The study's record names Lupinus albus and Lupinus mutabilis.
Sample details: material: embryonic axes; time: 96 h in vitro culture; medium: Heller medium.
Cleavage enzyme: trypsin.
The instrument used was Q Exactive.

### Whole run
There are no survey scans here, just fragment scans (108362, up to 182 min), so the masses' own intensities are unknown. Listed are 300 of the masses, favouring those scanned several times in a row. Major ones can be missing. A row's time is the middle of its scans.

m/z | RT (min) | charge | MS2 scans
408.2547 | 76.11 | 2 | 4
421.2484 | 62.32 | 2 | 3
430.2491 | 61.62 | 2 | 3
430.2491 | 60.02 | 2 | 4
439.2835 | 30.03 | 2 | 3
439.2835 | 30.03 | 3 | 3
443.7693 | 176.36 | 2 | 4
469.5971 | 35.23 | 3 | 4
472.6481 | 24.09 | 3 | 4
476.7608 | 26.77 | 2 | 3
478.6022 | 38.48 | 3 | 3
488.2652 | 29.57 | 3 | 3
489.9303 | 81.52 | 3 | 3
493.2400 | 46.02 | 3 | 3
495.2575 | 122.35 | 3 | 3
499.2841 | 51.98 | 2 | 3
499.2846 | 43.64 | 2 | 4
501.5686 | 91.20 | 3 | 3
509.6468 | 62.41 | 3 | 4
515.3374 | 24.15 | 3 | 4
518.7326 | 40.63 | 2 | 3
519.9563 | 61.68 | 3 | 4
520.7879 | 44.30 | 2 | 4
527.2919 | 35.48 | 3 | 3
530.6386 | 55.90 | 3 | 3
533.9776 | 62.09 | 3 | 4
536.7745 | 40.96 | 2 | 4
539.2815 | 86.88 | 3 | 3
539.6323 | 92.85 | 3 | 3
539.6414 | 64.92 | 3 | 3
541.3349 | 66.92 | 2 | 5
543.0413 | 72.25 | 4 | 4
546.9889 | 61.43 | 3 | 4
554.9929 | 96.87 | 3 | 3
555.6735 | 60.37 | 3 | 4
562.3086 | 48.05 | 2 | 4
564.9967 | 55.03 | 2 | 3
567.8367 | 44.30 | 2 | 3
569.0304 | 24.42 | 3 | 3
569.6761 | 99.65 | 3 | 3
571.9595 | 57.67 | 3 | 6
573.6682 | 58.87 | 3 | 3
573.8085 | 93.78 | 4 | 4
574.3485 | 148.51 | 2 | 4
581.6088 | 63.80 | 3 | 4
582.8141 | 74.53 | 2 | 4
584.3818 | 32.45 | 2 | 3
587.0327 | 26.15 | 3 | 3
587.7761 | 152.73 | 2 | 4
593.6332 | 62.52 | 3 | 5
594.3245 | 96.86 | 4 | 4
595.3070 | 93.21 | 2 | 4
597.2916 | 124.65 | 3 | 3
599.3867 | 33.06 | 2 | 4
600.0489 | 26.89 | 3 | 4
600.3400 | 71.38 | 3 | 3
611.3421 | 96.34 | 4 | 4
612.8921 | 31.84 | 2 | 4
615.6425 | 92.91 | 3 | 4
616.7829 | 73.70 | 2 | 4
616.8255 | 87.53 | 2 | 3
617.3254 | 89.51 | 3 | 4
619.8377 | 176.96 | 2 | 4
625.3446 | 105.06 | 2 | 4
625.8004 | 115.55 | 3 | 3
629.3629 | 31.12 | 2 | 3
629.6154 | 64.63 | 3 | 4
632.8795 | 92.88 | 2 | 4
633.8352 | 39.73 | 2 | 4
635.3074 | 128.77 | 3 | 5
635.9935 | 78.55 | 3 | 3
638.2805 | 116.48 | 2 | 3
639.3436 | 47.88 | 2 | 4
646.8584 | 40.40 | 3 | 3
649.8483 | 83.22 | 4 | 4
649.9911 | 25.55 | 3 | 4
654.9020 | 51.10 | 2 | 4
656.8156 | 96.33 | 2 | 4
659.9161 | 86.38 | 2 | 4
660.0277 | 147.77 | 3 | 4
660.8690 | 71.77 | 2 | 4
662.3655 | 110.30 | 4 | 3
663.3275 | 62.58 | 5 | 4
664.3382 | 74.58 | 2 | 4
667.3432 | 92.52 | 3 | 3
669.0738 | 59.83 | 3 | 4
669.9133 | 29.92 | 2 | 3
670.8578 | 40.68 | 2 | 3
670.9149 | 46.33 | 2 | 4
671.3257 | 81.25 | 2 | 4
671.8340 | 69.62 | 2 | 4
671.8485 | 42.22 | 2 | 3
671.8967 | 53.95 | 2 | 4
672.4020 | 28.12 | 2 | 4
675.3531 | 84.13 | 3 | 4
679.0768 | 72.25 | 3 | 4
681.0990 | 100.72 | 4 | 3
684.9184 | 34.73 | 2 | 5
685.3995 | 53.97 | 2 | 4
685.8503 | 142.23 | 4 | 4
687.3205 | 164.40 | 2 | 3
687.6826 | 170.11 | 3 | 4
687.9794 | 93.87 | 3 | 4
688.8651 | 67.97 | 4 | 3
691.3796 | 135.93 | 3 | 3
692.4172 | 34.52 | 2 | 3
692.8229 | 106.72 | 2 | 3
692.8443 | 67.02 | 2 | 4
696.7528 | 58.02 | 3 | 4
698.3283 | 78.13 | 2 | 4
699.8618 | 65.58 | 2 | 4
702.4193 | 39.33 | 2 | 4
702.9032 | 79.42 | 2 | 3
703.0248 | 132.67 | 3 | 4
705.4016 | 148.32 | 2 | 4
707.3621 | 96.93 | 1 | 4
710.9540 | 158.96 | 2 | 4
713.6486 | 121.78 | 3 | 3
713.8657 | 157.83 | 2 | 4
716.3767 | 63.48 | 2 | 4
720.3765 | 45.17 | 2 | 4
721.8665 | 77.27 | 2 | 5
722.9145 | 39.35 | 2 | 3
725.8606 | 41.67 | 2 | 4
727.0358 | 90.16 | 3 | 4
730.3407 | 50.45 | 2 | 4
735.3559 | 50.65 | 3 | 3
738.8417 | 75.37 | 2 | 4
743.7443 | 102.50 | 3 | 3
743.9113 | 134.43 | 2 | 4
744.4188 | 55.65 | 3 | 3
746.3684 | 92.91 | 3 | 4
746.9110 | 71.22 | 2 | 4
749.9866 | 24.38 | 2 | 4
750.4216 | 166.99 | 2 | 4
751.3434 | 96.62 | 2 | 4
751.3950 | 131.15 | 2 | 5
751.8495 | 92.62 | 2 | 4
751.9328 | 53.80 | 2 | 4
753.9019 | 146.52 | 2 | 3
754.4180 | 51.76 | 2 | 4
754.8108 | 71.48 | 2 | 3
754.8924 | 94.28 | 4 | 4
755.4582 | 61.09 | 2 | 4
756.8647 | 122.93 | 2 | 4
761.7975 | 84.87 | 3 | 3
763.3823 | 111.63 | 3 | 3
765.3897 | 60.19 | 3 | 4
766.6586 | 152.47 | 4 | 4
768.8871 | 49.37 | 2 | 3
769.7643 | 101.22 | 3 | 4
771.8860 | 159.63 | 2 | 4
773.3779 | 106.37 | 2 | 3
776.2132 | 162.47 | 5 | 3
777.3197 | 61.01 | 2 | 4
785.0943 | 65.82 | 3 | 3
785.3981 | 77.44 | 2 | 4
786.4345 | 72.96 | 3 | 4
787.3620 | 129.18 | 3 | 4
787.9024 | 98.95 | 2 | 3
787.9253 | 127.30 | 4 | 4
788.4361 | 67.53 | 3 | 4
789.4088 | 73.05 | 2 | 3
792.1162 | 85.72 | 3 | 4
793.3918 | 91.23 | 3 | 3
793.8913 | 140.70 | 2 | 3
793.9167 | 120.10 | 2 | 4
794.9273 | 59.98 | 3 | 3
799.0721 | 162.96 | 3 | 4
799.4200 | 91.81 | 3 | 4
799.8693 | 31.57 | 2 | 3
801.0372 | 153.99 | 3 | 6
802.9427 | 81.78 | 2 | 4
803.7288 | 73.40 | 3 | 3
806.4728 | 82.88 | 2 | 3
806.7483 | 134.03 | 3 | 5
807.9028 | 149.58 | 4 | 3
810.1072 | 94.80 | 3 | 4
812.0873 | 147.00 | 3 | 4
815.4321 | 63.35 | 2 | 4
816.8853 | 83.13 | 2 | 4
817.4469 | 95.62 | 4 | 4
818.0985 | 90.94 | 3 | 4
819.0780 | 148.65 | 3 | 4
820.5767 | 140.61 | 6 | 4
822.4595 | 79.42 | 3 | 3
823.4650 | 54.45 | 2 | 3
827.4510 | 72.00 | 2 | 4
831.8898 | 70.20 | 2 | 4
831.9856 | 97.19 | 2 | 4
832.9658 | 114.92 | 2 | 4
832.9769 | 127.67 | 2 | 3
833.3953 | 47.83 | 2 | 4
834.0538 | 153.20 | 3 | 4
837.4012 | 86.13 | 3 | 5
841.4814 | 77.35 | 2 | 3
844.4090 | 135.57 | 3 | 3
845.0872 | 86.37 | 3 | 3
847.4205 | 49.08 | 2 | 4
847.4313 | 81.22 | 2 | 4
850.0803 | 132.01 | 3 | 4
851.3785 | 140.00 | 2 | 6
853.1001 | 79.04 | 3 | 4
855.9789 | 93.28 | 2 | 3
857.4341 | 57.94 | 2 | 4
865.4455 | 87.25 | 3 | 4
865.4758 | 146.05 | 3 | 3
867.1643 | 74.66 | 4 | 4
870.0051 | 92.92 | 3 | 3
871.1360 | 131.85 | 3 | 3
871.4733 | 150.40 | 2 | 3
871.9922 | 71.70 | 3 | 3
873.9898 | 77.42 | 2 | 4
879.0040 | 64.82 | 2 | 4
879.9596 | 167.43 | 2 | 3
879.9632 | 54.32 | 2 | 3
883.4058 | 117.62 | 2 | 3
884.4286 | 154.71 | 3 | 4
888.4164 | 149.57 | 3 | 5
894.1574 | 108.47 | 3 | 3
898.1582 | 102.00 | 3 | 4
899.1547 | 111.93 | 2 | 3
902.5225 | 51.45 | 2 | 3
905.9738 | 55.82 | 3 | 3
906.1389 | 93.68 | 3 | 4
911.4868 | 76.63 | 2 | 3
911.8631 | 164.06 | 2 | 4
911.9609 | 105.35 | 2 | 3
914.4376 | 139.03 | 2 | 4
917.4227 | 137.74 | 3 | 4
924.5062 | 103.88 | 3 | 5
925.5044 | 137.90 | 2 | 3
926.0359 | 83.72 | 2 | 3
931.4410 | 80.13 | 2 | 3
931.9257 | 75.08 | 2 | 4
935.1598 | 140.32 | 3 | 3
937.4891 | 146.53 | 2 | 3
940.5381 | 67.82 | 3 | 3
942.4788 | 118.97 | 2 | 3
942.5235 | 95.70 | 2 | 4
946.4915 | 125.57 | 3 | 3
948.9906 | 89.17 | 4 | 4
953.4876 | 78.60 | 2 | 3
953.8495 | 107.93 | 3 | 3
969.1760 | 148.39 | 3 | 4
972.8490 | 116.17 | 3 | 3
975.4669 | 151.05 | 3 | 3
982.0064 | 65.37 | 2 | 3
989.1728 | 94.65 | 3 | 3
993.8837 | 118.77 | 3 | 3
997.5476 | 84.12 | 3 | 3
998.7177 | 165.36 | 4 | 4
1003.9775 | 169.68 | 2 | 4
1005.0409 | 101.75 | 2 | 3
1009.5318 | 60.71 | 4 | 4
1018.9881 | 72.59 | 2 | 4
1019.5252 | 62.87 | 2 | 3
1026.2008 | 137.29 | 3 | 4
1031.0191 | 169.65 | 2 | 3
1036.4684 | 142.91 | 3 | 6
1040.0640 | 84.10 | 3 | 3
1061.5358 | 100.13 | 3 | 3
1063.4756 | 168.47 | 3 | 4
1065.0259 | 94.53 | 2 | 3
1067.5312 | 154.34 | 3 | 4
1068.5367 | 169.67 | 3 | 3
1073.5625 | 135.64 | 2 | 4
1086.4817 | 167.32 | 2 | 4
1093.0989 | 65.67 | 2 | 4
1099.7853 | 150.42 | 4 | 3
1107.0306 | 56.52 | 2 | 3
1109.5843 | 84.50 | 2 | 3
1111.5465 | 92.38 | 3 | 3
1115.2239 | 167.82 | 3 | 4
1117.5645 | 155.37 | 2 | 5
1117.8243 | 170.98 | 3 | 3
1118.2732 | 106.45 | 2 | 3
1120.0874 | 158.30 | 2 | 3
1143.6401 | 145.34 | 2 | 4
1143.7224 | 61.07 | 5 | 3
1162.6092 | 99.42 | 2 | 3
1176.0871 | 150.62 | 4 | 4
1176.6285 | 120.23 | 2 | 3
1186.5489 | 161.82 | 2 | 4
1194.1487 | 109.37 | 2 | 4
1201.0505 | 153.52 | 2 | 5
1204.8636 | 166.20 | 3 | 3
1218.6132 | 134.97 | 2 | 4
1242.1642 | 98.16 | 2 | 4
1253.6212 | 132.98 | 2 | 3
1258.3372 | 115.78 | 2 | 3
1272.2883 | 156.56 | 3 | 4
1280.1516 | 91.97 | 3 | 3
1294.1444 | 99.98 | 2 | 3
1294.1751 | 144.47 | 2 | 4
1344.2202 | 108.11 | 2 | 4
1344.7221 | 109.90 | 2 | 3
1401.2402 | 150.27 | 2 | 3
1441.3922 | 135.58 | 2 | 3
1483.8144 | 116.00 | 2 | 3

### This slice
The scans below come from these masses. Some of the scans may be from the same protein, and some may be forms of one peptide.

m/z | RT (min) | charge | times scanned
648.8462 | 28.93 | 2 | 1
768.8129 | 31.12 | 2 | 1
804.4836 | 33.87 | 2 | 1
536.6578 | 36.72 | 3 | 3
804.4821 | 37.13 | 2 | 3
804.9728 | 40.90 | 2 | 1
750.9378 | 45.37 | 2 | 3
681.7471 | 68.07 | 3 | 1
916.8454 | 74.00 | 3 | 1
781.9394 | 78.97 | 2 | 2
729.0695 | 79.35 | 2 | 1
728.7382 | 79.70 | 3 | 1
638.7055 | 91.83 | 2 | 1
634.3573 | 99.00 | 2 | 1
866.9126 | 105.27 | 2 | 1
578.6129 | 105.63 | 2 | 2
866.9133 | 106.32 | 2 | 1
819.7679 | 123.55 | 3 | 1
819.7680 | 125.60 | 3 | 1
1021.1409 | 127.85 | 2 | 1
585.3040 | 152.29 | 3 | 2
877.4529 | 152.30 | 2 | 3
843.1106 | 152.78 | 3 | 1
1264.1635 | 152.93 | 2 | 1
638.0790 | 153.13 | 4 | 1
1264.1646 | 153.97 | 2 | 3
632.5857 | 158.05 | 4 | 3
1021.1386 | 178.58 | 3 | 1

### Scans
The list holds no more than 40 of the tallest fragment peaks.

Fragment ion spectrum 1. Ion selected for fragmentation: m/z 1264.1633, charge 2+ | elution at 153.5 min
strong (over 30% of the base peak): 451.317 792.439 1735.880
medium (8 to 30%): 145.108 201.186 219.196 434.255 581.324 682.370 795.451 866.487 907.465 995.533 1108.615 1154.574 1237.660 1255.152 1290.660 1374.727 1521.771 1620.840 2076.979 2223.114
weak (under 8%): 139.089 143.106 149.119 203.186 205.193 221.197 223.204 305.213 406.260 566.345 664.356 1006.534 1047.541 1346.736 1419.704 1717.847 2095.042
Fragment ions: 451.317 (y(1) +K[iTRAQ8plex]), 566.345 (y(2) +D), 792.439 (y(4) +PE), 907.465 (y(5) +D), 1006.534 (y(6) +V), 1290.660 (y(8) +HF), 1419.704 (y(9) +E), 1047.541 (y(15)++), 434.255 (b(1) +[iTRAQ8plex]-E), 581.324 (b(2) +F), 682.370 (b(3) +T), 795.451 (b(4) +L), 866.487 (b(5) +A), 995.533 (b(6) +E), 1108.615 (b(7) +I), 1237.660 (b(8) +E), 1374.727 (b(9) +H), 1620.840 (b(11) +FV), 1735.880 (b(12) +D), 664.356 (b(3)-H2O), 406.260 (a(1)), 1255.152 (prec-H2O++), 305.213 (tag ion)
ID: [iTRAQ8plex]-EFTLAEIEHFVDPEDK[iTRAQ8plex], probability 0.99
Protein: glycine--tRNA ligase (LLUT_LOCUS9315, A0AAV1WG22, Lupinus luteus)

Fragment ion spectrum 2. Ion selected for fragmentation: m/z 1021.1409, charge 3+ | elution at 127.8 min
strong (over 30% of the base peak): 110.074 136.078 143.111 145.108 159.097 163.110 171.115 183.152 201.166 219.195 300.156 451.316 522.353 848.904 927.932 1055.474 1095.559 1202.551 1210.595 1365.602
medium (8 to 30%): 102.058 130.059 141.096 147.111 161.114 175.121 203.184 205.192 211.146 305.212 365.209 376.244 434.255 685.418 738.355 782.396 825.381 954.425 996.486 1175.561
Fragment ions: 175.121 (y(1) +R), 738.355 (y(6)), 825.381 (y(7) +S), 954.425 (y(8) +E), 1055.474 (y(9) +T), 1202.551 (y(10) +F), 1365.602 (y(11) +Y), 782.396 (b(4)), 996.486 (b(6) +VD), 1095.559 (b(7) +V), 1210.595 (b(8) +D), 136.078 (immonium Y), 305.212 (tag ion)
ID: [iTRAQ8plex]-FTNDVDVDSEGNVYFTESSANYQR, probability 0.90
Protein: Putative strictosidine synthase transcription factor WD40-like family (Lalb_Chr03g0028541, A0A6A4QRY6, Lupinus albus)

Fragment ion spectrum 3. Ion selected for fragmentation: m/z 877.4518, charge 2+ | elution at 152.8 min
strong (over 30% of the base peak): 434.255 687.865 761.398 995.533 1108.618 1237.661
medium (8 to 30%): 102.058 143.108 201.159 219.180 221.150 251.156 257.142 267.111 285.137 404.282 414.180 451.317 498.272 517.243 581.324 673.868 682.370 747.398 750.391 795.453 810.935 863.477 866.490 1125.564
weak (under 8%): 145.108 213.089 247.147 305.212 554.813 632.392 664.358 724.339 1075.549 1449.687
Compared with scan 1, the neutral mass is about 773.42 Da lighter. Shared peaks include scan 1's b(1), b(2), b(3), b(4), b(5), b(6), b(7) and b(8). Shifted by that mass: that scan's y(8) to 517.243 (y(4) here).
Fragment ions: 517.243 (y(4)), 434.255 (b(1) +[iTRAQ8plex]-E), 581.324 (b(2) +F), 682.370 (b(3) +T), 795.453 (b(4) +L), 866.490 (b(5) +A), 995.533 (b(6) +E), 1108.618 (b(7) +I), 1237.661 (b(8) +E), 687.865 (b(9)++ +H), 761.398 (b(10)++ +F), 810.935 (b(11)++ +V), 664.358 (b(3)-H2O), 257.142 (HF-CO internal), 285.137 (HF internal), 414.180 (EHF internal), 305.212 (tag ion)
ID: [iTRAQ8plex]-EFTLAEIEHFVD, probability 0.99
Protein: glycine--tRNA ligase (LLUT_LOCUS9315, A0AAV1WG22, Lupinus luteus)

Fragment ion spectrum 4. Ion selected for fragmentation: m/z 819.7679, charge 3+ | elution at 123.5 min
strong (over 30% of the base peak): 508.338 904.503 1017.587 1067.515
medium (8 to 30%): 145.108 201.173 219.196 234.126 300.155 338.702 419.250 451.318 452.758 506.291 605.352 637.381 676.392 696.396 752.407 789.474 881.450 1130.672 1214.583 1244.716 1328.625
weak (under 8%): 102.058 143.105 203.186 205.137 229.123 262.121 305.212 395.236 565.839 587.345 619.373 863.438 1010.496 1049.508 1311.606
Fragment ions: 419.250 (b(1) +[iTRAQ8plex]-N), 506.291 (b(2) +S), 619.373 (b(3) +L), 676.392 (b(4) +G), 789.474 (b(5) +I), 904.503 (b(6) +D), 881.450 (y(16)-H2O++), 1010.496 (y(19)-NH3++), 1214.583 (b(9)-NH3), 300.155 (EIG internal), 305.212 (tag ion)
ID: [iTRAQ8plex]-NSLGIDDPDAAAMHLEIGRR with an M+2 precursor, probability 0.70
Protein: Protein TIC110, chloroplastic (LLUT_LOCUS18817, A0AAV1X9T1, Lupinus luteus), if the peptide is right

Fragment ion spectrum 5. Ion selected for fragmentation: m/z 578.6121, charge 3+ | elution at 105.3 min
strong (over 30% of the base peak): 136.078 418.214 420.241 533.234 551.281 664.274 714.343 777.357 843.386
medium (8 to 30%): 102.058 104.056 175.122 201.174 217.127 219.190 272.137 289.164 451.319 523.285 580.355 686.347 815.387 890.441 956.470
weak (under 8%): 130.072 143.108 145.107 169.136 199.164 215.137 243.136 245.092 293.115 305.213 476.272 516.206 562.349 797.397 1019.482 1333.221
Fragment ions: 175.122 (y(1) +R), 289.164 (y(2) +N), 533.234 (y(4) +DE), 664.274 (y(5) +M), 777.357 (y(6) +L), 890.441 (y(7) +I), 1019.482 (y(8) +E), 420.241 (b(1) +[iTRAQ8plex]-D), 551.281 (b(2) +M), 714.343 (b(3) +Y), 843.386 (b(4) +E), 956.470 (b(5) +I), 272.137 (y(2)-NH3), 516.206 (y(4)-NH3), 523.285 (a(2)), 686.347 (a(3)), 815.387 (a(4)), 215.137 (EI-CO internal), 243.136 (EI internal), 293.115 (YE internal), 136.078 (immonium Y), 305.213 (tag ion)
ID: [iTRAQ8plex]-DMYEILMDENR with an M+1 precursor, probability 0.99
Protein: Putative activator of Hsp90 ATPase 1, START-like domain-containing protein (Lalb_Chr18g0047991, A0A6A5P4K2, Lupinus albus)

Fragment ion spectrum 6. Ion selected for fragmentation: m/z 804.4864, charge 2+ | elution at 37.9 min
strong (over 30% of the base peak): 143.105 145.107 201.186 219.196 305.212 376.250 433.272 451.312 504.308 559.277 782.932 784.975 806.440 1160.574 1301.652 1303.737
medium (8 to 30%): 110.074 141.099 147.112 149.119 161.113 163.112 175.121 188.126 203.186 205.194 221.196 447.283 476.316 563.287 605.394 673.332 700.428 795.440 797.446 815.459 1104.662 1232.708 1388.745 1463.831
Fragment ions: 451.312 (y(1) +K[iTRAQ8plex]), 1104.662 (y(7)), 1232.708 (y(9) +GA), 376.250 (b(1) +[iTRAQ8plex]-A), 433.272 (b(2) +G), 504.308 (b(3) +A), 700.428 (b(5) +PV), 815.459 (b(6) +D), 797.446 (b(6)-H2O), 476.316 (a(3)), 305.212 (tag ion)
ID: [iTRAQ8plex]-AGAPVDQTIK[iTRAQ8plex], probability 0.99
Protein: 6-phosphogluconate dehydrogenase, decarboxylating (LLUT_LOCUS9397, A0AAV1WHH4, Lupinus luteus)

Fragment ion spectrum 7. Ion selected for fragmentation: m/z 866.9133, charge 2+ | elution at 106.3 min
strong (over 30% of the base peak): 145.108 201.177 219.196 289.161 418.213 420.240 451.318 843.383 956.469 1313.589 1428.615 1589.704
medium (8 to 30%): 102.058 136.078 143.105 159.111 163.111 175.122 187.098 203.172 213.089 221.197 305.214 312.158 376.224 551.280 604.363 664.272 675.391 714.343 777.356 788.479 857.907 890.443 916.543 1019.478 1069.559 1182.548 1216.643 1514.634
Fragment ions: 175.122 (y(1) +R), 289.161 (y(2) +N), 664.272 (y(5) +MDE), 777.356 (y(6) +L), 890.443 (y(7) +I), 1019.478 (y(8) +E), 1182.548 (y(9) +Y), 1313.589 (y(10) +M), 420.240 (b(1) +[iTRAQ8plex]-D), 551.280 (b(2) +M), 714.343 (b(3) +Y), 843.383 (b(4) +E), 956.469 (b(5) +I), 1069.559 (b(6) +L), 857.907 (prec-H2O++), 136.078 (immonium Y), 305.214 (tag ion)
ID: [iTRAQ8plex]-DMYEILMDENR, probability 0.99
Protein: Putative activator of Hsp90 ATPase 1, START-like domain-containing protein (Lalb_Chr18g0047991, A0A6A5P4K2, Lupinus albus)

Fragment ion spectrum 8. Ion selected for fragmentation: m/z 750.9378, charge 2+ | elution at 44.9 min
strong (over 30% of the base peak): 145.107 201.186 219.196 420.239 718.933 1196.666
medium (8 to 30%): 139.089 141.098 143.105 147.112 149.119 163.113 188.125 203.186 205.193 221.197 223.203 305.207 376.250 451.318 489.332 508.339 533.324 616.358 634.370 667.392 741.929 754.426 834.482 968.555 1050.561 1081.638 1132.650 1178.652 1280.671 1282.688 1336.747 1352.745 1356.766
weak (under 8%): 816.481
Fragment ions: 451.318 (y(1) +K[iTRAQ8plex]), 667.392 (y(3) +SE), 754.426 (y(4) +S), 968.555 (y(6) +TI), 1081.638 (y(7) +L), 420.239 (b(1) +[iTRAQ8plex]-D), 533.324 (b(2) +L), 634.370 (b(3) +T), 834.482 (b(5) +IS), 1050.561 (b(7) +SE), 616.358 (b(3)-H2O), 816.481 (b(5)-H2O), 741.929 (prec-H2O++)
ID: [iTRAQ8plex]-DLTISSEK[iTRAQ8plex], probability 0.99
Protein: glycine--tRNA ligase (LLUT_LOCUS9315, A0AAV1WG22, Lupinus luteus)

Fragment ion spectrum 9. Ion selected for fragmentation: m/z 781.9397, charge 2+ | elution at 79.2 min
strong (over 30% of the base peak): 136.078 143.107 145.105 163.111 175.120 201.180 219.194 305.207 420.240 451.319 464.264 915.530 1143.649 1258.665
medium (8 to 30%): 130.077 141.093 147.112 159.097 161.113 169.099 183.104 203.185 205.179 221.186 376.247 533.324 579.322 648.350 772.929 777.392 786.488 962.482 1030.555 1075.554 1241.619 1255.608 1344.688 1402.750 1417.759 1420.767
Fragment ions: 175.120 (y(1) +R), 786.488 (y(7)), 915.530 (y(8) +E), 1030.555 (y(9) +D), 1143.649 (y(10) +I), 420.240 (b(1) +[iTRAQ8plex]-D), 533.324 (b(2) +I), 648.350 (b(3) +D), 777.392 (b(4) +E), 962.482 (b(6) +GQ), 1075.554 (b(7) +L), 1258.665 (b(9)-NH3), 772.929 (prec-H2O++)
ID: [iTRAQ8plex]-DIDEGQLVTLR, probability 0.99
Protein: Protein TIC110, chloroplastic (LLUT_LOCUS18817, A0AAV1X9T1, Lupinus luteus)

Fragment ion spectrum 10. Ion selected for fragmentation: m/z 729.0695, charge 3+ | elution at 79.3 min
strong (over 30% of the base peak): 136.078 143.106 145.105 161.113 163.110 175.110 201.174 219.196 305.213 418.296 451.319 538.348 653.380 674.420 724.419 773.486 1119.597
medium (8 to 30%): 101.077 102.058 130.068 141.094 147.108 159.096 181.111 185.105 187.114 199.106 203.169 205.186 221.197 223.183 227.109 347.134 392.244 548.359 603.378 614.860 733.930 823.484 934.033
Fragment ions: 451.319 (y(1) +K[iTRAQ8plex]), 538.348 (y(2) +S), 653.380 (y(3) +D), 724.419 (y(4) +A), 823.484 (y(5) +V), 418.296 (b(1) +[iTRAQ8plex]-L), 603.378 (b(3) +GQ), 674.420 (b(4) +A), 773.486 (b(5) +V), 1119.597 (b(9)), 305.213 (tag ion)
ID: [iTRAQ8plex]-LGQAVSSGDLEVADSK[iTRAQ8plex] with an M+1 precursor, probability 0.99
Protein: a variant or close relative of Protein TIC110, chloroplastic (LLUT_LOCUS18817, A0AAV1X9T1, Lupinus luteus)

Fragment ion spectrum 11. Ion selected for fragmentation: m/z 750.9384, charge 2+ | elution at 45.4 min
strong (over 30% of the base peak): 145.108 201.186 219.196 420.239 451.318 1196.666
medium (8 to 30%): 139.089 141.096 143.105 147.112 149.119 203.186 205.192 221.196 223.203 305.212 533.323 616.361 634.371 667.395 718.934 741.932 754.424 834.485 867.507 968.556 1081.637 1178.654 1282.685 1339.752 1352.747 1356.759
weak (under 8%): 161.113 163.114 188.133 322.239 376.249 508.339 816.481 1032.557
The same precursor as scan 8. The peaks in common include scan 8's b(2), b(3), b(5), y(1), y(3), y(4), y(6) and y(7).
Fragment ions: 451.318 (y(1) +K[iTRAQ8plex]), 667.395 (y(3) +SE), 754.424 (y(4) +S), 867.507 (y(5) +I), 968.556 (y(6) +T), 1081.637 (y(7) +L), 420.239 (b(1) +[iTRAQ8plex]-D), 533.323 (b(2) +L), 634.371 (b(3) +T), 834.485 (b(5) +IS), 616.361 (b(3)-H2O), 816.481 (b(5)-H2O), 1032.557 (b(7)-H2O), 741.932 (prec-H2O++), 305.212 (tag ion)
ID: [iTRAQ8plex]-DLTISSEK[iTRAQ8plex], probability 0.99
Protein: glycine--tRNA ligase (LLUT_LOCUS9315, A0AAV1WG22, Lupinus luteus)

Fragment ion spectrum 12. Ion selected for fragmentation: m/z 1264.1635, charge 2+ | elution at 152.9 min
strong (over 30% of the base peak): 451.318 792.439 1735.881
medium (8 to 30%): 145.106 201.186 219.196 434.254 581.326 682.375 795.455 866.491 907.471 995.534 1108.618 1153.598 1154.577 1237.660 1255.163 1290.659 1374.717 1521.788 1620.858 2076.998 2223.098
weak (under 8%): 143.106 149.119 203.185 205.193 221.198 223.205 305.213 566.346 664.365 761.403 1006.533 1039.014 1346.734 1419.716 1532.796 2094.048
The same precursor as scan 1. Shared peaks include that scan's b(12), y(1), y(2), y(4), y(5), y(6), y(8) and y(9).
Fragment ions: 451.318 (y(1) +K[iTRAQ8plex]), 566.346 (y(2) +D), 792.439 (y(4) +PE), 907.471 (y(5) +D), 1006.533 (y(6) +V), 1153.598 (y(7) +F), 1290.659 (y(8) +H), 1419.716 (y(9) +E), 1532.796 (y(10) +I), 2094.048 (y(15)), 434.254 (b(1) +[iTRAQ8plex]-E), 581.326 (b(2) +F), 682.375 (b(3) +T), 795.455 (b(4) +L), 866.491 (b(5) +A), 995.534 (b(6) +E), 1108.618 (b(7) +I), 1237.660 (b(8) +E), 1374.717 (b(9) +H), 1521.788 (b(10) +F), 761.403 (b(10)++), 1620.858 (b(11) +V), 1735.881 (b(12) +D), 2076.998 (b(15) +PED), 1039.014 (b(15)++), 664.365 (b(3)-H2O), 1255.163 (prec-H2O++), 305.213 (tag ion)
ID: [iTRAQ8plex]-EFTLAEIEHFVDPEDK[iTRAQ8plex], probability 0.99
Protein: glycine--tRNA ligase (LLUT_LOCUS9315, A0AAV1WG22, Lupinus luteus)

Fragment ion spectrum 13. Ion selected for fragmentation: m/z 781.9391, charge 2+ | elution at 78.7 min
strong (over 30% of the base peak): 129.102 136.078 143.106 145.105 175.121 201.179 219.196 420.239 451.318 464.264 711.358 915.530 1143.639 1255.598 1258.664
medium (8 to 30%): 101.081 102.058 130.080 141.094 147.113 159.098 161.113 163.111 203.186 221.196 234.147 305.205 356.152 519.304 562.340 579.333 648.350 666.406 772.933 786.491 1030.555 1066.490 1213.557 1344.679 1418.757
The same precursor as scan 9. Shared peaks include that scan's b(1), b(3), y(1), y(7), y(8), y(9) and y(10).
Fragment ions: 175.121 (y(1) +R), 786.491 (y(7)), 915.530 (y(8) +E), 1030.555 (y(9) +D), 1143.639 (y(10) +I), 420.239 (b(1) +[iTRAQ8plex]-D), 648.350 (b(3) +ID), 1258.664 (b(9)-NH3), 772.933 (prec-H2O++)
ID: [iTRAQ8plex]-DIDEGQLVTLR, probability 0.99
Protein: Protein TIC110, chloroplastic (LLUT_LOCUS18817, A0AAV1X9T1, Lupinus luteus)

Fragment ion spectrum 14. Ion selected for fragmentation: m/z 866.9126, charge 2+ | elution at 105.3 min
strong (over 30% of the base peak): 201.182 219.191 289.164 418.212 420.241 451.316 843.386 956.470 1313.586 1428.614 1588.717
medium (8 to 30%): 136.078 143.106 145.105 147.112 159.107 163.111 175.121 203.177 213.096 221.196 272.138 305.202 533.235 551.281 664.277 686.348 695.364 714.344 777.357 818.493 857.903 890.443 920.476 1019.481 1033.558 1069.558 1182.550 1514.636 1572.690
Same precursor as scan 7. The peaks in common include scan 7's y(1), y(2), y(5), y(6), y(7), y(8), y(9) and y(10).
Fragment ions: 175.121 (y(1) +R), 289.164 (y(2) +N), 418.212 (y(3) +E), 533.235 (y(4) +D), 664.277 (y(5) +M), 777.357 (y(6) +L), 890.443 (y(7) +I), 1019.481 (y(8) +E), 1182.550 (y(9) +Y), 1313.586 (y(10) +M), 420.241 (b(1) +[iTRAQ8plex]-D), 551.281 (b(2) +M), 714.344 (b(3) +Y), 843.386 (b(4) +E), 956.470 (b(5) +I), 1069.558 (b(6) +L), 272.138 (y(2)-NH3), 686.348 (a(3)), 857.903 (prec-H2O++), 136.078 (immonium Y)
ID: [iTRAQ8plex]-DMYEILMDENR, probability 0.99
Protein: Putative activator of Hsp90 ATPase 1, START-like domain-containing protein (Lalb_Chr18g0047991, A0A6A5P4K2, Lupinus albus)

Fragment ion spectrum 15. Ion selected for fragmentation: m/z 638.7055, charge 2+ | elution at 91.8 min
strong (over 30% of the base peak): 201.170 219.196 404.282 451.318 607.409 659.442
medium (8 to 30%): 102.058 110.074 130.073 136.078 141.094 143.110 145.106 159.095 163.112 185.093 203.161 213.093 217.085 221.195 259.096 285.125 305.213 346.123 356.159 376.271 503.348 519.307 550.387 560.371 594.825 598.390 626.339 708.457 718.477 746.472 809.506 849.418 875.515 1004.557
Fragment ions: none
ID: no peptide assigned

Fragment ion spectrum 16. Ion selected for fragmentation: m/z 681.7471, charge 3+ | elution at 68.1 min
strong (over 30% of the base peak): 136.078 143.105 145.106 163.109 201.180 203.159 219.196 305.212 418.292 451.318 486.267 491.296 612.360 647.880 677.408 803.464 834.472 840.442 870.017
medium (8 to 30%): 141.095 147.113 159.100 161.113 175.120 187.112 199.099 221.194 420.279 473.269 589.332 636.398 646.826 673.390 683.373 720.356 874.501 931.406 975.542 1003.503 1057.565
Fragment ions: 451.318 (y(1) +K[iTRAQ8plex]), 636.398 (y(3) +AN), 491.296 (b(3)++ +[iTRAQ8plex]-K[iTRAQ8plex]ED), 612.360 (b(5)++ +IE), 647.880 (b(6)++ +A), 305.212 (tag ion)
ID: [iTRAQ8plex]-K[iTRAQ8plex]EDIEAIANK[iTRAQ8plex], probability 0.99
Protein: Protein TIC110, chloroplastic (LLUT_LOCUS18817, A0AAV1X9T1, Lupinus luteus)

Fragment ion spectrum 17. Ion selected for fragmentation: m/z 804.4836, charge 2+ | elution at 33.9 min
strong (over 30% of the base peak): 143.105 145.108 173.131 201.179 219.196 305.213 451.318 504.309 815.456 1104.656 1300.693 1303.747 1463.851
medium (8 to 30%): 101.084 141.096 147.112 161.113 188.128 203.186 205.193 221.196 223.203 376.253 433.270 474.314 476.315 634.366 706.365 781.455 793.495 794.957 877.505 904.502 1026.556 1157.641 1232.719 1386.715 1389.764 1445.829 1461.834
The same precursor as scan 6, but 4 min earlier. Recurring here: that scan's b(1), b(2), b(3), b(6), y(1), y(7) and y(9).
Fragment ions: 451.318 (y(1) +K[iTRAQ8plex]), 1104.656 (y(7)), 1232.719 (y(9) +GA), 376.253 (b(1) +[iTRAQ8plex]-A), 433.270 (b(2) +G), 504.309 (b(3) +A), 815.456 (b(6) +PVD), 1157.641 (b(9) +QTI), 1026.556 (b(8)-H2O), 476.315 (a(3)), 305.213 (tag ion)
ID: [iTRAQ8plex]-AGAPVDQTIK[iTRAQ8plex], probability 0.99
Protein: 6-phosphogluconate dehydrogenase, decarboxylating (LLUT_LOCUS9397, A0AAV1WHH4, Lupinus luteus)

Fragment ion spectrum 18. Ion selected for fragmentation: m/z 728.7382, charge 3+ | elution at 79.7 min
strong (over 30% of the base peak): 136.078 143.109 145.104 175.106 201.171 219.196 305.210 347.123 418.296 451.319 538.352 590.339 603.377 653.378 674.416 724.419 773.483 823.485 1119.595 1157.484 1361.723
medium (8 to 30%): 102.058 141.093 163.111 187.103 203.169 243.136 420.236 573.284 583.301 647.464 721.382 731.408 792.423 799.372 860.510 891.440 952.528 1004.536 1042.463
Fragment ions: 451.319 (y(1) +K[iTRAQ8plex]), 538.352 (y(2) +S), 653.378 (y(3) +D), 724.419 (y(4) +A), 823.485 (y(5) +V), 952.528 (y(6) +E), 418.296 (b(1) +[iTRAQ8plex]-L), 603.377 (b(3) +GQ), 674.416 (b(4) +A), 773.483 (b(5) +V), 860.510 (b(6) +S), 1119.595 (b(9) +SGD), 1361.723 (b(11) +LE), 243.136 (LE internal), 347.123 (SSGD internal)
ID: [iTRAQ8plex]-LGQAVSSGDLEVADSK[iTRAQ8plex], probability 0.99
Protein: a variant or close relative of Protein TIC110, chloroplastic (LLUT_LOCUS18817, A0AAV1X9T1, Lupinus luteus)

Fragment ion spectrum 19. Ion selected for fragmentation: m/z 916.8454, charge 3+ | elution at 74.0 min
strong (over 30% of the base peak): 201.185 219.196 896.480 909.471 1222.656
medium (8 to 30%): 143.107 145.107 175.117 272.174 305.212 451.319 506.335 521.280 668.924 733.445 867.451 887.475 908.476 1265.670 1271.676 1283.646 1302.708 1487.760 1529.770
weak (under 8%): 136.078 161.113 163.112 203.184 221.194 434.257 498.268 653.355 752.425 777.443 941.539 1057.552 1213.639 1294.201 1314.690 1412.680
Fragment ions: 451.319 (y(1) +K[iTRAQ8plex]), 668.924 (y(6)++), 733.445 (y(7)++ +E), 941.539 (y(11)++), 653.355 (b(4)), 752.425 (b(5) +V), 867.451 (b(6) +D), 1283.646 (b(10)), 1412.680 (b(11) +E), 305.212 (tag ion)
ID: [iTRAQ8plex]-SGGFVDLSTDEPIDK[iTRAQ8plex]QK[iTRAQ8plex], probability 0.90
Protein: 6-phosphogluconate dehydrogenase, decarboxylating (LLUT_LOCUS9397, A0AAV1WHH4, Lupinus luteus)

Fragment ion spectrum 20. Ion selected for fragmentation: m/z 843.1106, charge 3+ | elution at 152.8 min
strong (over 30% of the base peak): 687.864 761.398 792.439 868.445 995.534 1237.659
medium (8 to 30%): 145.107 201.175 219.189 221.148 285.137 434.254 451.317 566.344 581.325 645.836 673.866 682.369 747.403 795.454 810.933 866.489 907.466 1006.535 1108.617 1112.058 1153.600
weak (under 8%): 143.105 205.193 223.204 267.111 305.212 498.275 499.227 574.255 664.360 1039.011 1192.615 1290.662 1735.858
Same neutral mass as scan 1, at another charge. Recurring here: scan 1's b(7), b(8), y(1), y(2), y(4), y(5), y(6) and y(8).
Fragment ions: 451.317 (y(1) +K[iTRAQ8plex]), 566.344 (y(2) +D), 792.439 (y(4) +PE), 907.466 (y(5) +D), 1006.535 (y(6) +V), 1153.600 (y(7) +F), 1290.662 (y(8) +H), 645.836 (y(8)++), 434.254 (b(1) +[iTRAQ8plex]-E), 581.325 (b(2) +F), 682.369 (b(3) +T), 795.454 (b(4) +L), 866.489 (b(5) +A), 995.534 (b(6) +E), 1108.617 (b(7) +I), 1237.659 (b(8) +E), 687.864 (b(9)++ +H), 761.398 (b(10)++ +F), 810.933 (b(11)++ +V), 868.445 (b(12)++ +D), 1039.011 (b(15)++ +PED), 664.360 (b(3)-H2O), 267.111 (EH internal), 285.137 (HF internal), 499.227 (HFVD internal), 305.212 (tag ion)
ID: [iTRAQ8plex]-EFTLAEIEHFVDPEDK[iTRAQ8plex], probability 0.99
Protein: glycine--tRNA ligase (LLUT_LOCUS9315, A0AAV1WG22, Lupinus luteus)

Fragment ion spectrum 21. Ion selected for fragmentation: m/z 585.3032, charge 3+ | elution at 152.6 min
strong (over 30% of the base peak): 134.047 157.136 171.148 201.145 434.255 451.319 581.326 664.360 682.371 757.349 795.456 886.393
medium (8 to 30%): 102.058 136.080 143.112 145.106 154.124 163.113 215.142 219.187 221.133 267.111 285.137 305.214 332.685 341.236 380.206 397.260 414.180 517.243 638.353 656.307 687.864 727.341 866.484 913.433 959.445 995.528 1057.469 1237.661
Same neutral mass as scan 3, in a different charge state and at about the same time. The peaks in common include that scan's b(2), b(3), b(4), b(5), b(6), b(8), b(9)++ and y(4).
Fragment ions: 517.243 (y(4)), 959.445 (y(8)), 434.255 (b(1) +[iTRAQ8plex]-E), 581.326 (b(2) +F), 682.371 (b(3) +T), 795.456 (b(4) +L), 866.484 (b(5) +A), 995.528 (b(6) +E), 1237.661 (b(8) +IE), 687.864 (b(9)++ +H), 664.360 (b(3)-H2O), 267.111 (EH internal), 414.180 (EHF internal), 305.214 (tag ion)
ID: [iTRAQ8plex]-EFTLAEIEHFVD, probability 0.99
Protein: glycine--tRNA ligase (LLUT_LOCUS9315, A0AAV1WG22, Lupinus luteus)

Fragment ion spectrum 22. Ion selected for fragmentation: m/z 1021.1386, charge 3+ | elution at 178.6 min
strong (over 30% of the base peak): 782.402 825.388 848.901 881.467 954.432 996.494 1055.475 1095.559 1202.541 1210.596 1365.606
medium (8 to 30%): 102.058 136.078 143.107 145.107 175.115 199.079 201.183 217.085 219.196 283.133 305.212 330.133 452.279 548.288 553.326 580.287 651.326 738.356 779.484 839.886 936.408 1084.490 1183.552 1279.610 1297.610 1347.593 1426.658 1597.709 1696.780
The same precursor as scan 2, but 51 min later. Recurring here: scan 2's b(7), b(8), y(6), y(7), y(8), y(9), y(10) and y(11).
Fragment ions: 580.287 (y(4)), 651.326 (y(5) +A), 738.356 (y(6) +S), 825.388 (y(7) +S), 954.432 (y(8) +E), 1055.475 (y(9) +T), 1202.541 (y(10) +F), 1365.606 (y(11) +Y), 452.279 (b(1) +[iTRAQ8plex]-F), 553.326 (b(2) +T), 782.402 (b(4) +ND), 881.467 (b(5) +V), 996.494 (b(6) +D), 1095.559 (b(7) +V), 1210.596 (b(8) +D), 1297.610 (b(9) +S), 1426.658 (b(10) +E), 1597.709 (b(12) +GN), 1696.780 (b(13) +V), 936.408 (y(8)-H2O), 1347.593 (y(11)-H2O), 1279.610 (b(9)-H2O), 136.078 (immonium Y), 305.212 (tag ion)
ID: [iTRAQ8plex]-FTNDVDVDSEGNVYFTESSANYQR, probability 0.99
Protein: Putative strictosidine synthase transcription factor WD40-like family (Lalb_Chr03g0028541, A0A6A4QRY6, Lupinus albus)

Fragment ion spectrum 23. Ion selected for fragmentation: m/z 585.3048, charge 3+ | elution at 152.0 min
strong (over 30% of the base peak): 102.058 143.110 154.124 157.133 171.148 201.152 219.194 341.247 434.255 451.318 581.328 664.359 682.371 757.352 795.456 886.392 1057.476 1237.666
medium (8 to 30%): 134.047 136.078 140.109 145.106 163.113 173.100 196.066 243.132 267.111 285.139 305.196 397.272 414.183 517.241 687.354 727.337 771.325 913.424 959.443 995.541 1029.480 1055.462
Same neutral mass as scan 3, at another charge. Shared peaks include that scan's b(1), b(2), b(3), b(4), b(6), b(8) and y(4).
Fragment ions: 134.047 (y(1) +D), 517.241 (y(4) +HFV), 959.443 (y(8)), 434.255 (b(1) +[iTRAQ8plex]-E), 581.328 (b(2) +F), 682.371 (b(3) +T), 795.456 (b(4) +L), 995.541 (b(6) +AE), 1237.666 (b(8) +IE), 664.359 (b(3)-H2O)
ID: [iTRAQ8plex]-EFTLAEIEHFVD, probability 0.99
Protein: glycine--tRNA ligase (LLUT_LOCUS9315, A0AAV1WG22, Lupinus luteus)

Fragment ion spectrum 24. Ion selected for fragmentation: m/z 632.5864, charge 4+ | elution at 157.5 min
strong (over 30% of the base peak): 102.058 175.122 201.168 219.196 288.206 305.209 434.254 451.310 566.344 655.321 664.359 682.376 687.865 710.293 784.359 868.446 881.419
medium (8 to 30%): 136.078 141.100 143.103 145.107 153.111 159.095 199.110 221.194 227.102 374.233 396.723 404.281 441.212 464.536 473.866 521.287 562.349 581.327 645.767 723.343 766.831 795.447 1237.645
The same neutral mass as scan 12, in a different charge state, but 5 min later. Shared peaks include that scan's b(1), b(2), b(3), b(4), b(8), y(1) and y(2).
Fragment ions: 451.310 (y(1) +K[iTRAQ8plex]), 566.344 (y(2) +D), 396.723 (y(4)++ +PE), 434.254 (b(1) +[iTRAQ8plex]-E), 581.327 (b(2) +F), 682.376 (b(3) +T), 795.447 (b(4) +L), 1237.645 (b(8)), 687.865 (b(9)++ +H), 868.446 (b(12)++ +FVD), 664.359 (b(3)-H2O), 305.209 (tag ion)
ID: [iTRAQ8plex]-EFTLAEIEHFVDPEDK[iTRAQ8plex], probability 0.99
Protein: glycine--tRNA ligase (LLUT_LOCUS9315, A0AAV1WG22, Lupinus luteus)

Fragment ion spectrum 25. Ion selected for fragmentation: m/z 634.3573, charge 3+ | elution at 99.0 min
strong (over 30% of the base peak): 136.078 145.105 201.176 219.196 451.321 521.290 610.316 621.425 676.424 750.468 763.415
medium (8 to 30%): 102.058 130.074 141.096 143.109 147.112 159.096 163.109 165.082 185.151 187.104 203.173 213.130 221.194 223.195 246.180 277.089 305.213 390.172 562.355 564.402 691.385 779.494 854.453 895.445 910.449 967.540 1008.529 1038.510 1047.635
Fragment ions: 451.321 (y(1) +K[iTRAQ8plex]), 564.402 (y(2) +L), 621.425 (y(3) +G), 750.468 (y(4) +E), 521.290 (b(2) +[iTRAQ8plex]-TD), 763.415 (b(4) +LE), 910.449 (b(5) +M[Oxidation]), 1038.510 (b(6) +Q), 390.172 (LEM[Oxidation] internal), 305.213 (tag ion)
ID: [iTRAQ8plex]-TDLEM[Oxidation]QIEGLK[iTRAQ8plex], probability 0.99
Protein: Keratin, type I cytoskeletal 16 (KRT16, P08779, Homo sapiens) (or a close relative), a common contaminant

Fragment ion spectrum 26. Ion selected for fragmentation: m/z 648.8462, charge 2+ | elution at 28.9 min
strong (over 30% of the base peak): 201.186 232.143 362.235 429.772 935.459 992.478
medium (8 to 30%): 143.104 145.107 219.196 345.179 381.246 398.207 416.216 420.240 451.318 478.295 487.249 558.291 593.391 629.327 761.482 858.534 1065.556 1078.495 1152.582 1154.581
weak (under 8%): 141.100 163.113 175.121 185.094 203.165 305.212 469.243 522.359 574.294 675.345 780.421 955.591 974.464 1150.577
Fragment ions: 175.121 (y(1) +R), 232.143 (y(2) +G), 574.294 (y(6)), 675.345 (y(7) +T), 935.459 (y(9) +PY), 362.235 (b(1) +[iTRAQ8plex]-G), 780.421 (b(5)), 1065.556 (b(8) +VAD), 305.212 (tag ion)
ID: [iTRAQ8plex]-GPYTGVADGR, probability 0.99
Protein: Putative strictosidine synthase transcription factor WD40-like family (Lalb_Chr03g0028541, A0A6A4QRY6, Lupinus albus)

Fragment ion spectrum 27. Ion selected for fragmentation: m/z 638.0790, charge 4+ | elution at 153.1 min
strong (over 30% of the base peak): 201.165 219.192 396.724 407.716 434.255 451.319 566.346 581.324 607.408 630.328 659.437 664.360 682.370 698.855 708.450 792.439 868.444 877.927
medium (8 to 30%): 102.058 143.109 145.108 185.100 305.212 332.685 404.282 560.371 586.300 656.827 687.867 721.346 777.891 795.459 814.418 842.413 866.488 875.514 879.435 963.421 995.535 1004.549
Compared with scan 24, the neutral mass is about 21.97 Da heavier. The peaks in common include scan 24's b(1), b(2), b(3), b(4), b(9)++, b(12)++, y(1) and y(2). Shifted by that mass, divided by the ion's charge: scan 24's y(4)++ to 407.716.
Fragment ions: 451.319 (y(1) +K[iTRAQ8plex]), 566.346 (y(2) +D), 814.418 (y(4) +PE[Cation:Na]), 407.716 (y(4)++), 656.827 (y(8)++), 721.346 (y(9)++ +E), 777.891 (y(10)++ +I), 842.413 (y(11)++ +E), 877.927 (y(12)++ +A), 434.255 (b(1) +[iTRAQ8plex]-E), 581.324 (b(2) +F), 682.370 (b(3) +T), 795.459 (b(4) +L), 866.488 (b(5) +A), 995.535 (b(6) +E), 687.867 (b(9)++ +IEH), 868.444 (b(12)++ +FVD), 664.360 (b(3)-H2O), 305.212 (tag ion)
ID: [iTRAQ8plex]-EFTLAEIEHFVDPEDK[iTRAQ8plex] + a sodium ion in place of a proton (+21.982 Da) (site open), probability 0.90
Protein: glycine--tRNA ligase (LLUT_LOCUS9315, A0AAV1WG22, Lupinus luteus)

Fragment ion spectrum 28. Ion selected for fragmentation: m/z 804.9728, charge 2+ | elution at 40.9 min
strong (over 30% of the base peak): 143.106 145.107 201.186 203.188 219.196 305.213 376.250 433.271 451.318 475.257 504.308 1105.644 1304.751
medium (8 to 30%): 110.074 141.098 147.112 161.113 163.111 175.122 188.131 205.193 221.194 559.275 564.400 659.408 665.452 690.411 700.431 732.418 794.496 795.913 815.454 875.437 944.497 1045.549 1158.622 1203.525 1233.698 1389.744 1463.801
Compared with scan 6, this peptide measures about 0.97 Da heavier. The peaks in common include that scan's b(1), b(2), b(3), b(5), b(6) and y(1). Shifted by that mass: scan 6's y(7) to 1105.644, y(9) to 1233.698.
Fragment ions: 451.318 (y(1) +K[iTRAQ8plex]), 564.400 (y(2) +I), 665.452 (y(3) +T), 794.496 (y(4) +Q[Deamidated]), 1105.644 (y(7) +PVD), 1233.698 (y(9) +GA), 376.250 (b(1) +[iTRAQ8plex]-A), 433.271 (b(2) +G), 504.308 (b(3) +A), 700.431 (b(5) +PV), 815.454 (b(6) +D), 944.497 (b(7) +Q[Deamidated]), 1045.549 (b(8) +T), 1158.622 (b(9) +I), 305.213 (tag ion)
ID: [iTRAQ8plex]-AGAPVDQ[Deamidated]TIK[iTRAQ8plex], probability 0.99
Protein: 6-phosphogluconate dehydrogenase, decarboxylating (LLUT_LOCUS9397, A0AAV1WHH4, Lupinus luteus)

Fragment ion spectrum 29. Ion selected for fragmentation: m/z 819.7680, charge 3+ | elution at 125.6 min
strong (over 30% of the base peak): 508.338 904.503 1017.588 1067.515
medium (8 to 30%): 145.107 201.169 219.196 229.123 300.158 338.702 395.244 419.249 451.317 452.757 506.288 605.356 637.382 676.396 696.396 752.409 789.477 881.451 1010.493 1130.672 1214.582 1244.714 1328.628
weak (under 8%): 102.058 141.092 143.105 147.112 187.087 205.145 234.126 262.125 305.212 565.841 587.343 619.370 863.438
Fragment ions: 506.288 (b(2) +[iTRAQ8plex]-NS), 619.370 (b(3) +L), 676.396 (b(4) +G), 789.477 (b(5) +I), 904.503 (b(6) +D), 1010.493 (y(19)-NH3++), 1214.582 (b(9)-NH3), 300.158 (EIG internal), 305.212 (tag ion)
ID: [iTRAQ8plex]-NSLGIDDPDAAAMHLEIGRR with an M+2 precursor, probability 0.85
Protein: Protein TIC110, chloroplastic (LLUT_LOCUS18817, A0AAV1X9T1, Lupinus luteus)

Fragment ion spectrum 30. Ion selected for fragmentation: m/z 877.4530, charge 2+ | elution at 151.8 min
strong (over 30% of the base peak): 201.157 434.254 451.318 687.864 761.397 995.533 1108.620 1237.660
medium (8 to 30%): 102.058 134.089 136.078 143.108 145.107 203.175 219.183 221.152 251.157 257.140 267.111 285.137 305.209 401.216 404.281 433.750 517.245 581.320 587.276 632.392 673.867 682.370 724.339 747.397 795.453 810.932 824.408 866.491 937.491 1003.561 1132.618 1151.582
The same neutral mass as scan 23, in a different charge state and at about the same time. The peaks in common include that scan's b(1), b(2), b(3), b(4), b(6) and b(8).
Fragment ions: 434.254 (b(1) +[iTRAQ8plex]-E), 581.320 (b(2) +F), 682.370 (b(3) +T), 795.453 (b(4) +L), 866.491 (b(5) +A), 995.533 (b(6) +E), 1108.620 (b(7) +I), 1237.660 (b(8) +E), 687.864 (b(9)++ +H), 761.397 (b(10)++ +F), 810.932 (b(11)++ +V), 257.140 (HF-CO internal), 285.137 (HF internal), 305.209 (tag ion)
ID: [iTRAQ8plex]-EFTLAEIEHFVD, probability 0.99
Protein: glycine--tRNA ligase (LLUT_LOCUS9315, A0AAV1WG22, Lupinus luteus)

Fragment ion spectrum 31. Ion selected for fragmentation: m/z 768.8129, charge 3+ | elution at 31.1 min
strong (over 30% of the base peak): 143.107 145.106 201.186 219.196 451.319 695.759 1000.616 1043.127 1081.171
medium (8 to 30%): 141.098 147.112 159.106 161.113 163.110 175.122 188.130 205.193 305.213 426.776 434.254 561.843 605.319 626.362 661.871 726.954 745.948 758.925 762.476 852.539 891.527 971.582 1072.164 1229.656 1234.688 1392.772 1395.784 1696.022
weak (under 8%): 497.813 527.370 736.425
Fragment ions: 451.319 (y(1) +K[iTRAQ8plex]), 527.370 (y(4)++ +AVK[iTRAQ8plex]), 726.954 (y(8)++), 852.539 (b(2) +[iTRAQ8plex]-K[iTRAQ8plex]D), 426.776 (b(2)++), 497.813 (b(4)++ +AA), 561.843 (b(5)++ +Q), 626.362 (b(6)++ +E), 1234.688 (b(6)-NH3), 305.213 (tag ion)
ID: [iTRAQ8plex]-K[iTRAQ8plex]DAAQEAVK[iTRAQ8plex]K[iTRAQ8plex], probability 0.99
Protein: Large ribosomal subunit protein eL24 (Lalb_Chr20g0112301, A0A6A4NN16, Lupinus albus)

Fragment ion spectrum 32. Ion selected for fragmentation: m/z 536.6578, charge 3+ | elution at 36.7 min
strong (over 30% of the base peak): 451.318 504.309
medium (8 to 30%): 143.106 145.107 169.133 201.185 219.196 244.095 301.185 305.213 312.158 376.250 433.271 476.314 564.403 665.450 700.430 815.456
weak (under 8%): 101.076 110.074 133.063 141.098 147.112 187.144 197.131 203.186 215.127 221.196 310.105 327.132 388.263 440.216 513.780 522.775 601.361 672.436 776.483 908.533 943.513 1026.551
The same neutral mass as scan 17, in a different charge state, but 3 min later. Shared peaks include that scan's b(1), b(2), b(3), b(6) and y(1).
Fragment ions: 451.318 (y(1) +K[iTRAQ8plex]), 564.403 (y(2) +I), 665.450 (y(3) +T), 908.533 (y(5) +DQ), 376.250 (b(1) +[iTRAQ8plex]-A), 433.271 (b(2) +G), 504.309 (b(3) +A), 601.361 (b(4) +P), 700.430 (b(5) +V), 815.456 (b(6) +D), 943.513 (b(7) +Q), 776.483 (y(4)-NH3), 1026.551 (b(8)-H2O), 476.314 (a(3)), 672.436 (a(5)), 244.095 (DQ internal), 312.158 (PVD internal), 440.216 (PVDQ internal), 305.213 (tag ion)
ID: [iTRAQ8plex]-AGAPVDQTIK[iTRAQ8plex], probability 0.99
Protein: 6-phosphogluconate dehydrogenase, decarboxylating (LLUT_LOCUS9397, A0AAV1WHH4, Lupinus luteus)

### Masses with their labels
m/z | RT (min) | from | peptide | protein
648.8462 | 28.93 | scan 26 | [iTRAQ8plex]-GPYTGVADGR | Putative strictosidine synthase transcription factor WD40-like family (A0A6A4QRY6)
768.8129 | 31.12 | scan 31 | [iTRAQ8plex]-K[iTRAQ8plex]DAAQEAVK[iTRAQ8plex]K[iTRAQ8plex] | Large ribosomal subunit protein eL24 (A0A6A4NN16)
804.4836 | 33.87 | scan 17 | [iTRAQ8plex]-AGAPVDQTIK[iTRAQ8plex] | 6-phosphogluconate dehydrogenase, decarboxylating (A0AAV1WHH4)
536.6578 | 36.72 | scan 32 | [iTRAQ8plex]-AGAPVDQTIK[iTRAQ8plex] | 6-phosphogluconate dehydrogenase, decarboxylating (A0AAV1WHH4)
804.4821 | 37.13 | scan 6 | [iTRAQ8plex]-AGAPVDQTIK[iTRAQ8plex] | 6-phosphogluconate dehydrogenase, decarboxylating (A0AAV1WHH4)
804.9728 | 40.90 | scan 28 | [iTRAQ8plex]-AGAPVDQ[Deamidated]TIK[iTRAQ8plex] | 6-phosphogluconate dehydrogenase, decarboxylating (A0AAV1WHH4)
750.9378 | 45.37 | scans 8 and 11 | [iTRAQ8plex]-DLTISSEK[iTRAQ8plex] | glycine--tRNA ligase (A0AAV1WG22)
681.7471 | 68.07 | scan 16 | [iTRAQ8plex]-K[iTRAQ8plex]EDIEAIANK[iTRAQ8plex] | Protein TIC110, chloroplastic (A0AAV1X9T1)
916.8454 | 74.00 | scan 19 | [iTRAQ8plex]-SGGFVDLSTDEPIDK[iTRAQ8plex]QK[iTRAQ8plex] | 6-phosphogluconate dehydrogenase, decarboxylating (A0AAV1WHH4)
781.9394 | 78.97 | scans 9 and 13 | [iTRAQ8plex]-DIDEGQLVTLR | Protein TIC110, chloroplastic (A0AAV1X9T1)
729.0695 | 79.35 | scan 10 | [iTRAQ8plex]-LGQAVSSGDLEVADSK[iTRAQ8plex] with an M+1 precursor | a variant or close relative of Protein TIC110, chloroplastic (A0AAV1X9T1)
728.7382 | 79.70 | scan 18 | [iTRAQ8plex]-LGQAVSSGDLEVADSK[iTRAQ8plex] | a variant or close relative of Protein TIC110, chloroplastic (A0AAV1X9T1)
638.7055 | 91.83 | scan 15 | unknown | -
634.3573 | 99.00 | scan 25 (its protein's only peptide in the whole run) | [iTRAQ8plex]-TDLEM[Oxidation]QIEGLK[iTRAQ8plex] | KRT16 of Homo sapiens (or a close relative), a contaminant (rests on one peptide)
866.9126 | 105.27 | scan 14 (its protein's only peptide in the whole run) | [iTRAQ8plex]-DMYEILMDENR | Putative activator of Hsp90 ATPase 1, START-like domain-containing protein (A0A6A5P4K2) (rests on one peptide)
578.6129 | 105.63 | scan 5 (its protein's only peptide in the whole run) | [iTRAQ8plex]-DMYEILMDENR with an M+1 precursor | Putative activator of Hsp90 ATPase 1, START-like domain-containing protein (A0A6A5P4K2) (rests on one peptide)
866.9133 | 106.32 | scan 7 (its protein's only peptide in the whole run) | [iTRAQ8plex]-DMYEILMDENR | Putative activator of Hsp90 ATPase 1, START-like domain-containing protein (A0A6A5P4K2) (rests on one peptide)
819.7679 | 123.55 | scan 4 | [iTRAQ8plex]-NSLGIDDPDAAAMHLEIGRR with an M+2 precursor (uncertain) | Protein TIC110, chloroplastic (A0AAV1X9T1), if the peptide is right
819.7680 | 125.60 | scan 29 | [iTRAQ8plex]-NSLGIDDPDAAAMHLEIGRR with an M+2 precursor | Protein TIC110, chloroplastic (A0AAV1X9T1)
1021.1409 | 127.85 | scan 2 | [iTRAQ8plex]-FTNDVDVDSEGNVYFTESSANYQR | Putative strictosidine synthase transcription factor WD40-like family (A0A6A4QRY6)
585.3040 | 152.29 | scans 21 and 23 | [iTRAQ8plex]-EFTLAEIEHFVD | glycine--tRNA ligase (A0AAV1WG22)
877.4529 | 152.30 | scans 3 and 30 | [iTRAQ8plex]-EFTLAEIEHFVD | glycine--tRNA ligase (A0AAV1WG22)
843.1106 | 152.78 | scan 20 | [iTRAQ8plex]-EFTLAEIEHFVDPEDK[iTRAQ8plex] | glycine--tRNA ligase (A0AAV1WG22)
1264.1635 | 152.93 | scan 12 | [iTRAQ8plex]-EFTLAEIEHFVDPEDK[iTRAQ8plex] | glycine--tRNA ligase (A0AAV1WG22)
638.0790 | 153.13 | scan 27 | [iTRAQ8plex]-EFTLAEIEHFVDPEDK[iTRAQ8plex], carrying a sodium ion in place of a proton (+21.982 Da) at an undetermined site | glycine--tRNA ligase (A0AAV1WG22)
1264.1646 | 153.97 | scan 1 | [iTRAQ8plex]-EFTLAEIEHFVDPEDK[iTRAQ8plex] | glycine--tRNA ligase (A0AAV1WG22)
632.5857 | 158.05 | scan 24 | [iTRAQ8plex]-EFTLAEIEHFVDPEDK[iTRAQ8plex] | glycine--tRNA ligase (A0AAV1WG22)
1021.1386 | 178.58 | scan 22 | [iTRAQ8plex]-FTNDVDVDSEGNVYFTESSANYQR | Putative strictosidine synthase transcription factor WD40-like family (A0A6A4QRY6)

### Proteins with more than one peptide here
- Scans 1, 3, 8, 11, 12, 20, 21, 23, 24, 27 and 30: 3 peptides of glycine--tRNA ligase (LLUT_LOCUS9315, A0AAV1WG22, Lupinus luteus). These scans cover residues 223-230 and 340-355 of its 727 residues.
- Scans 2, 22 and 26: 2 peptides of Putative strictosidine synthase transcription factor WD40-like family (Lalb_Chr03g0028541, A0A6A4QRY6, Lupinus albus). These scans cover residues 82-91 and 180-203 of its 393 residues.
- Scans 6, 17, 19, 28 and 32: 2 peptides of 6-phosphogluconate dehydrogenase, decarboxylating (LLUT_LOCUS9397, A0AAV1WHH4, Lupinus luteus). These scans cover residues 83-92 and 312-328 of its 487 residues.
- Scans 9, 10, 13, 16, 18 and 29: 4 peptides of Protein TIC110, chloroplastic (LLUT_LOCUS18817, A0AAV1X9T1, Lupinus luteus) or of its close relatives. Scan 4 may belong here too.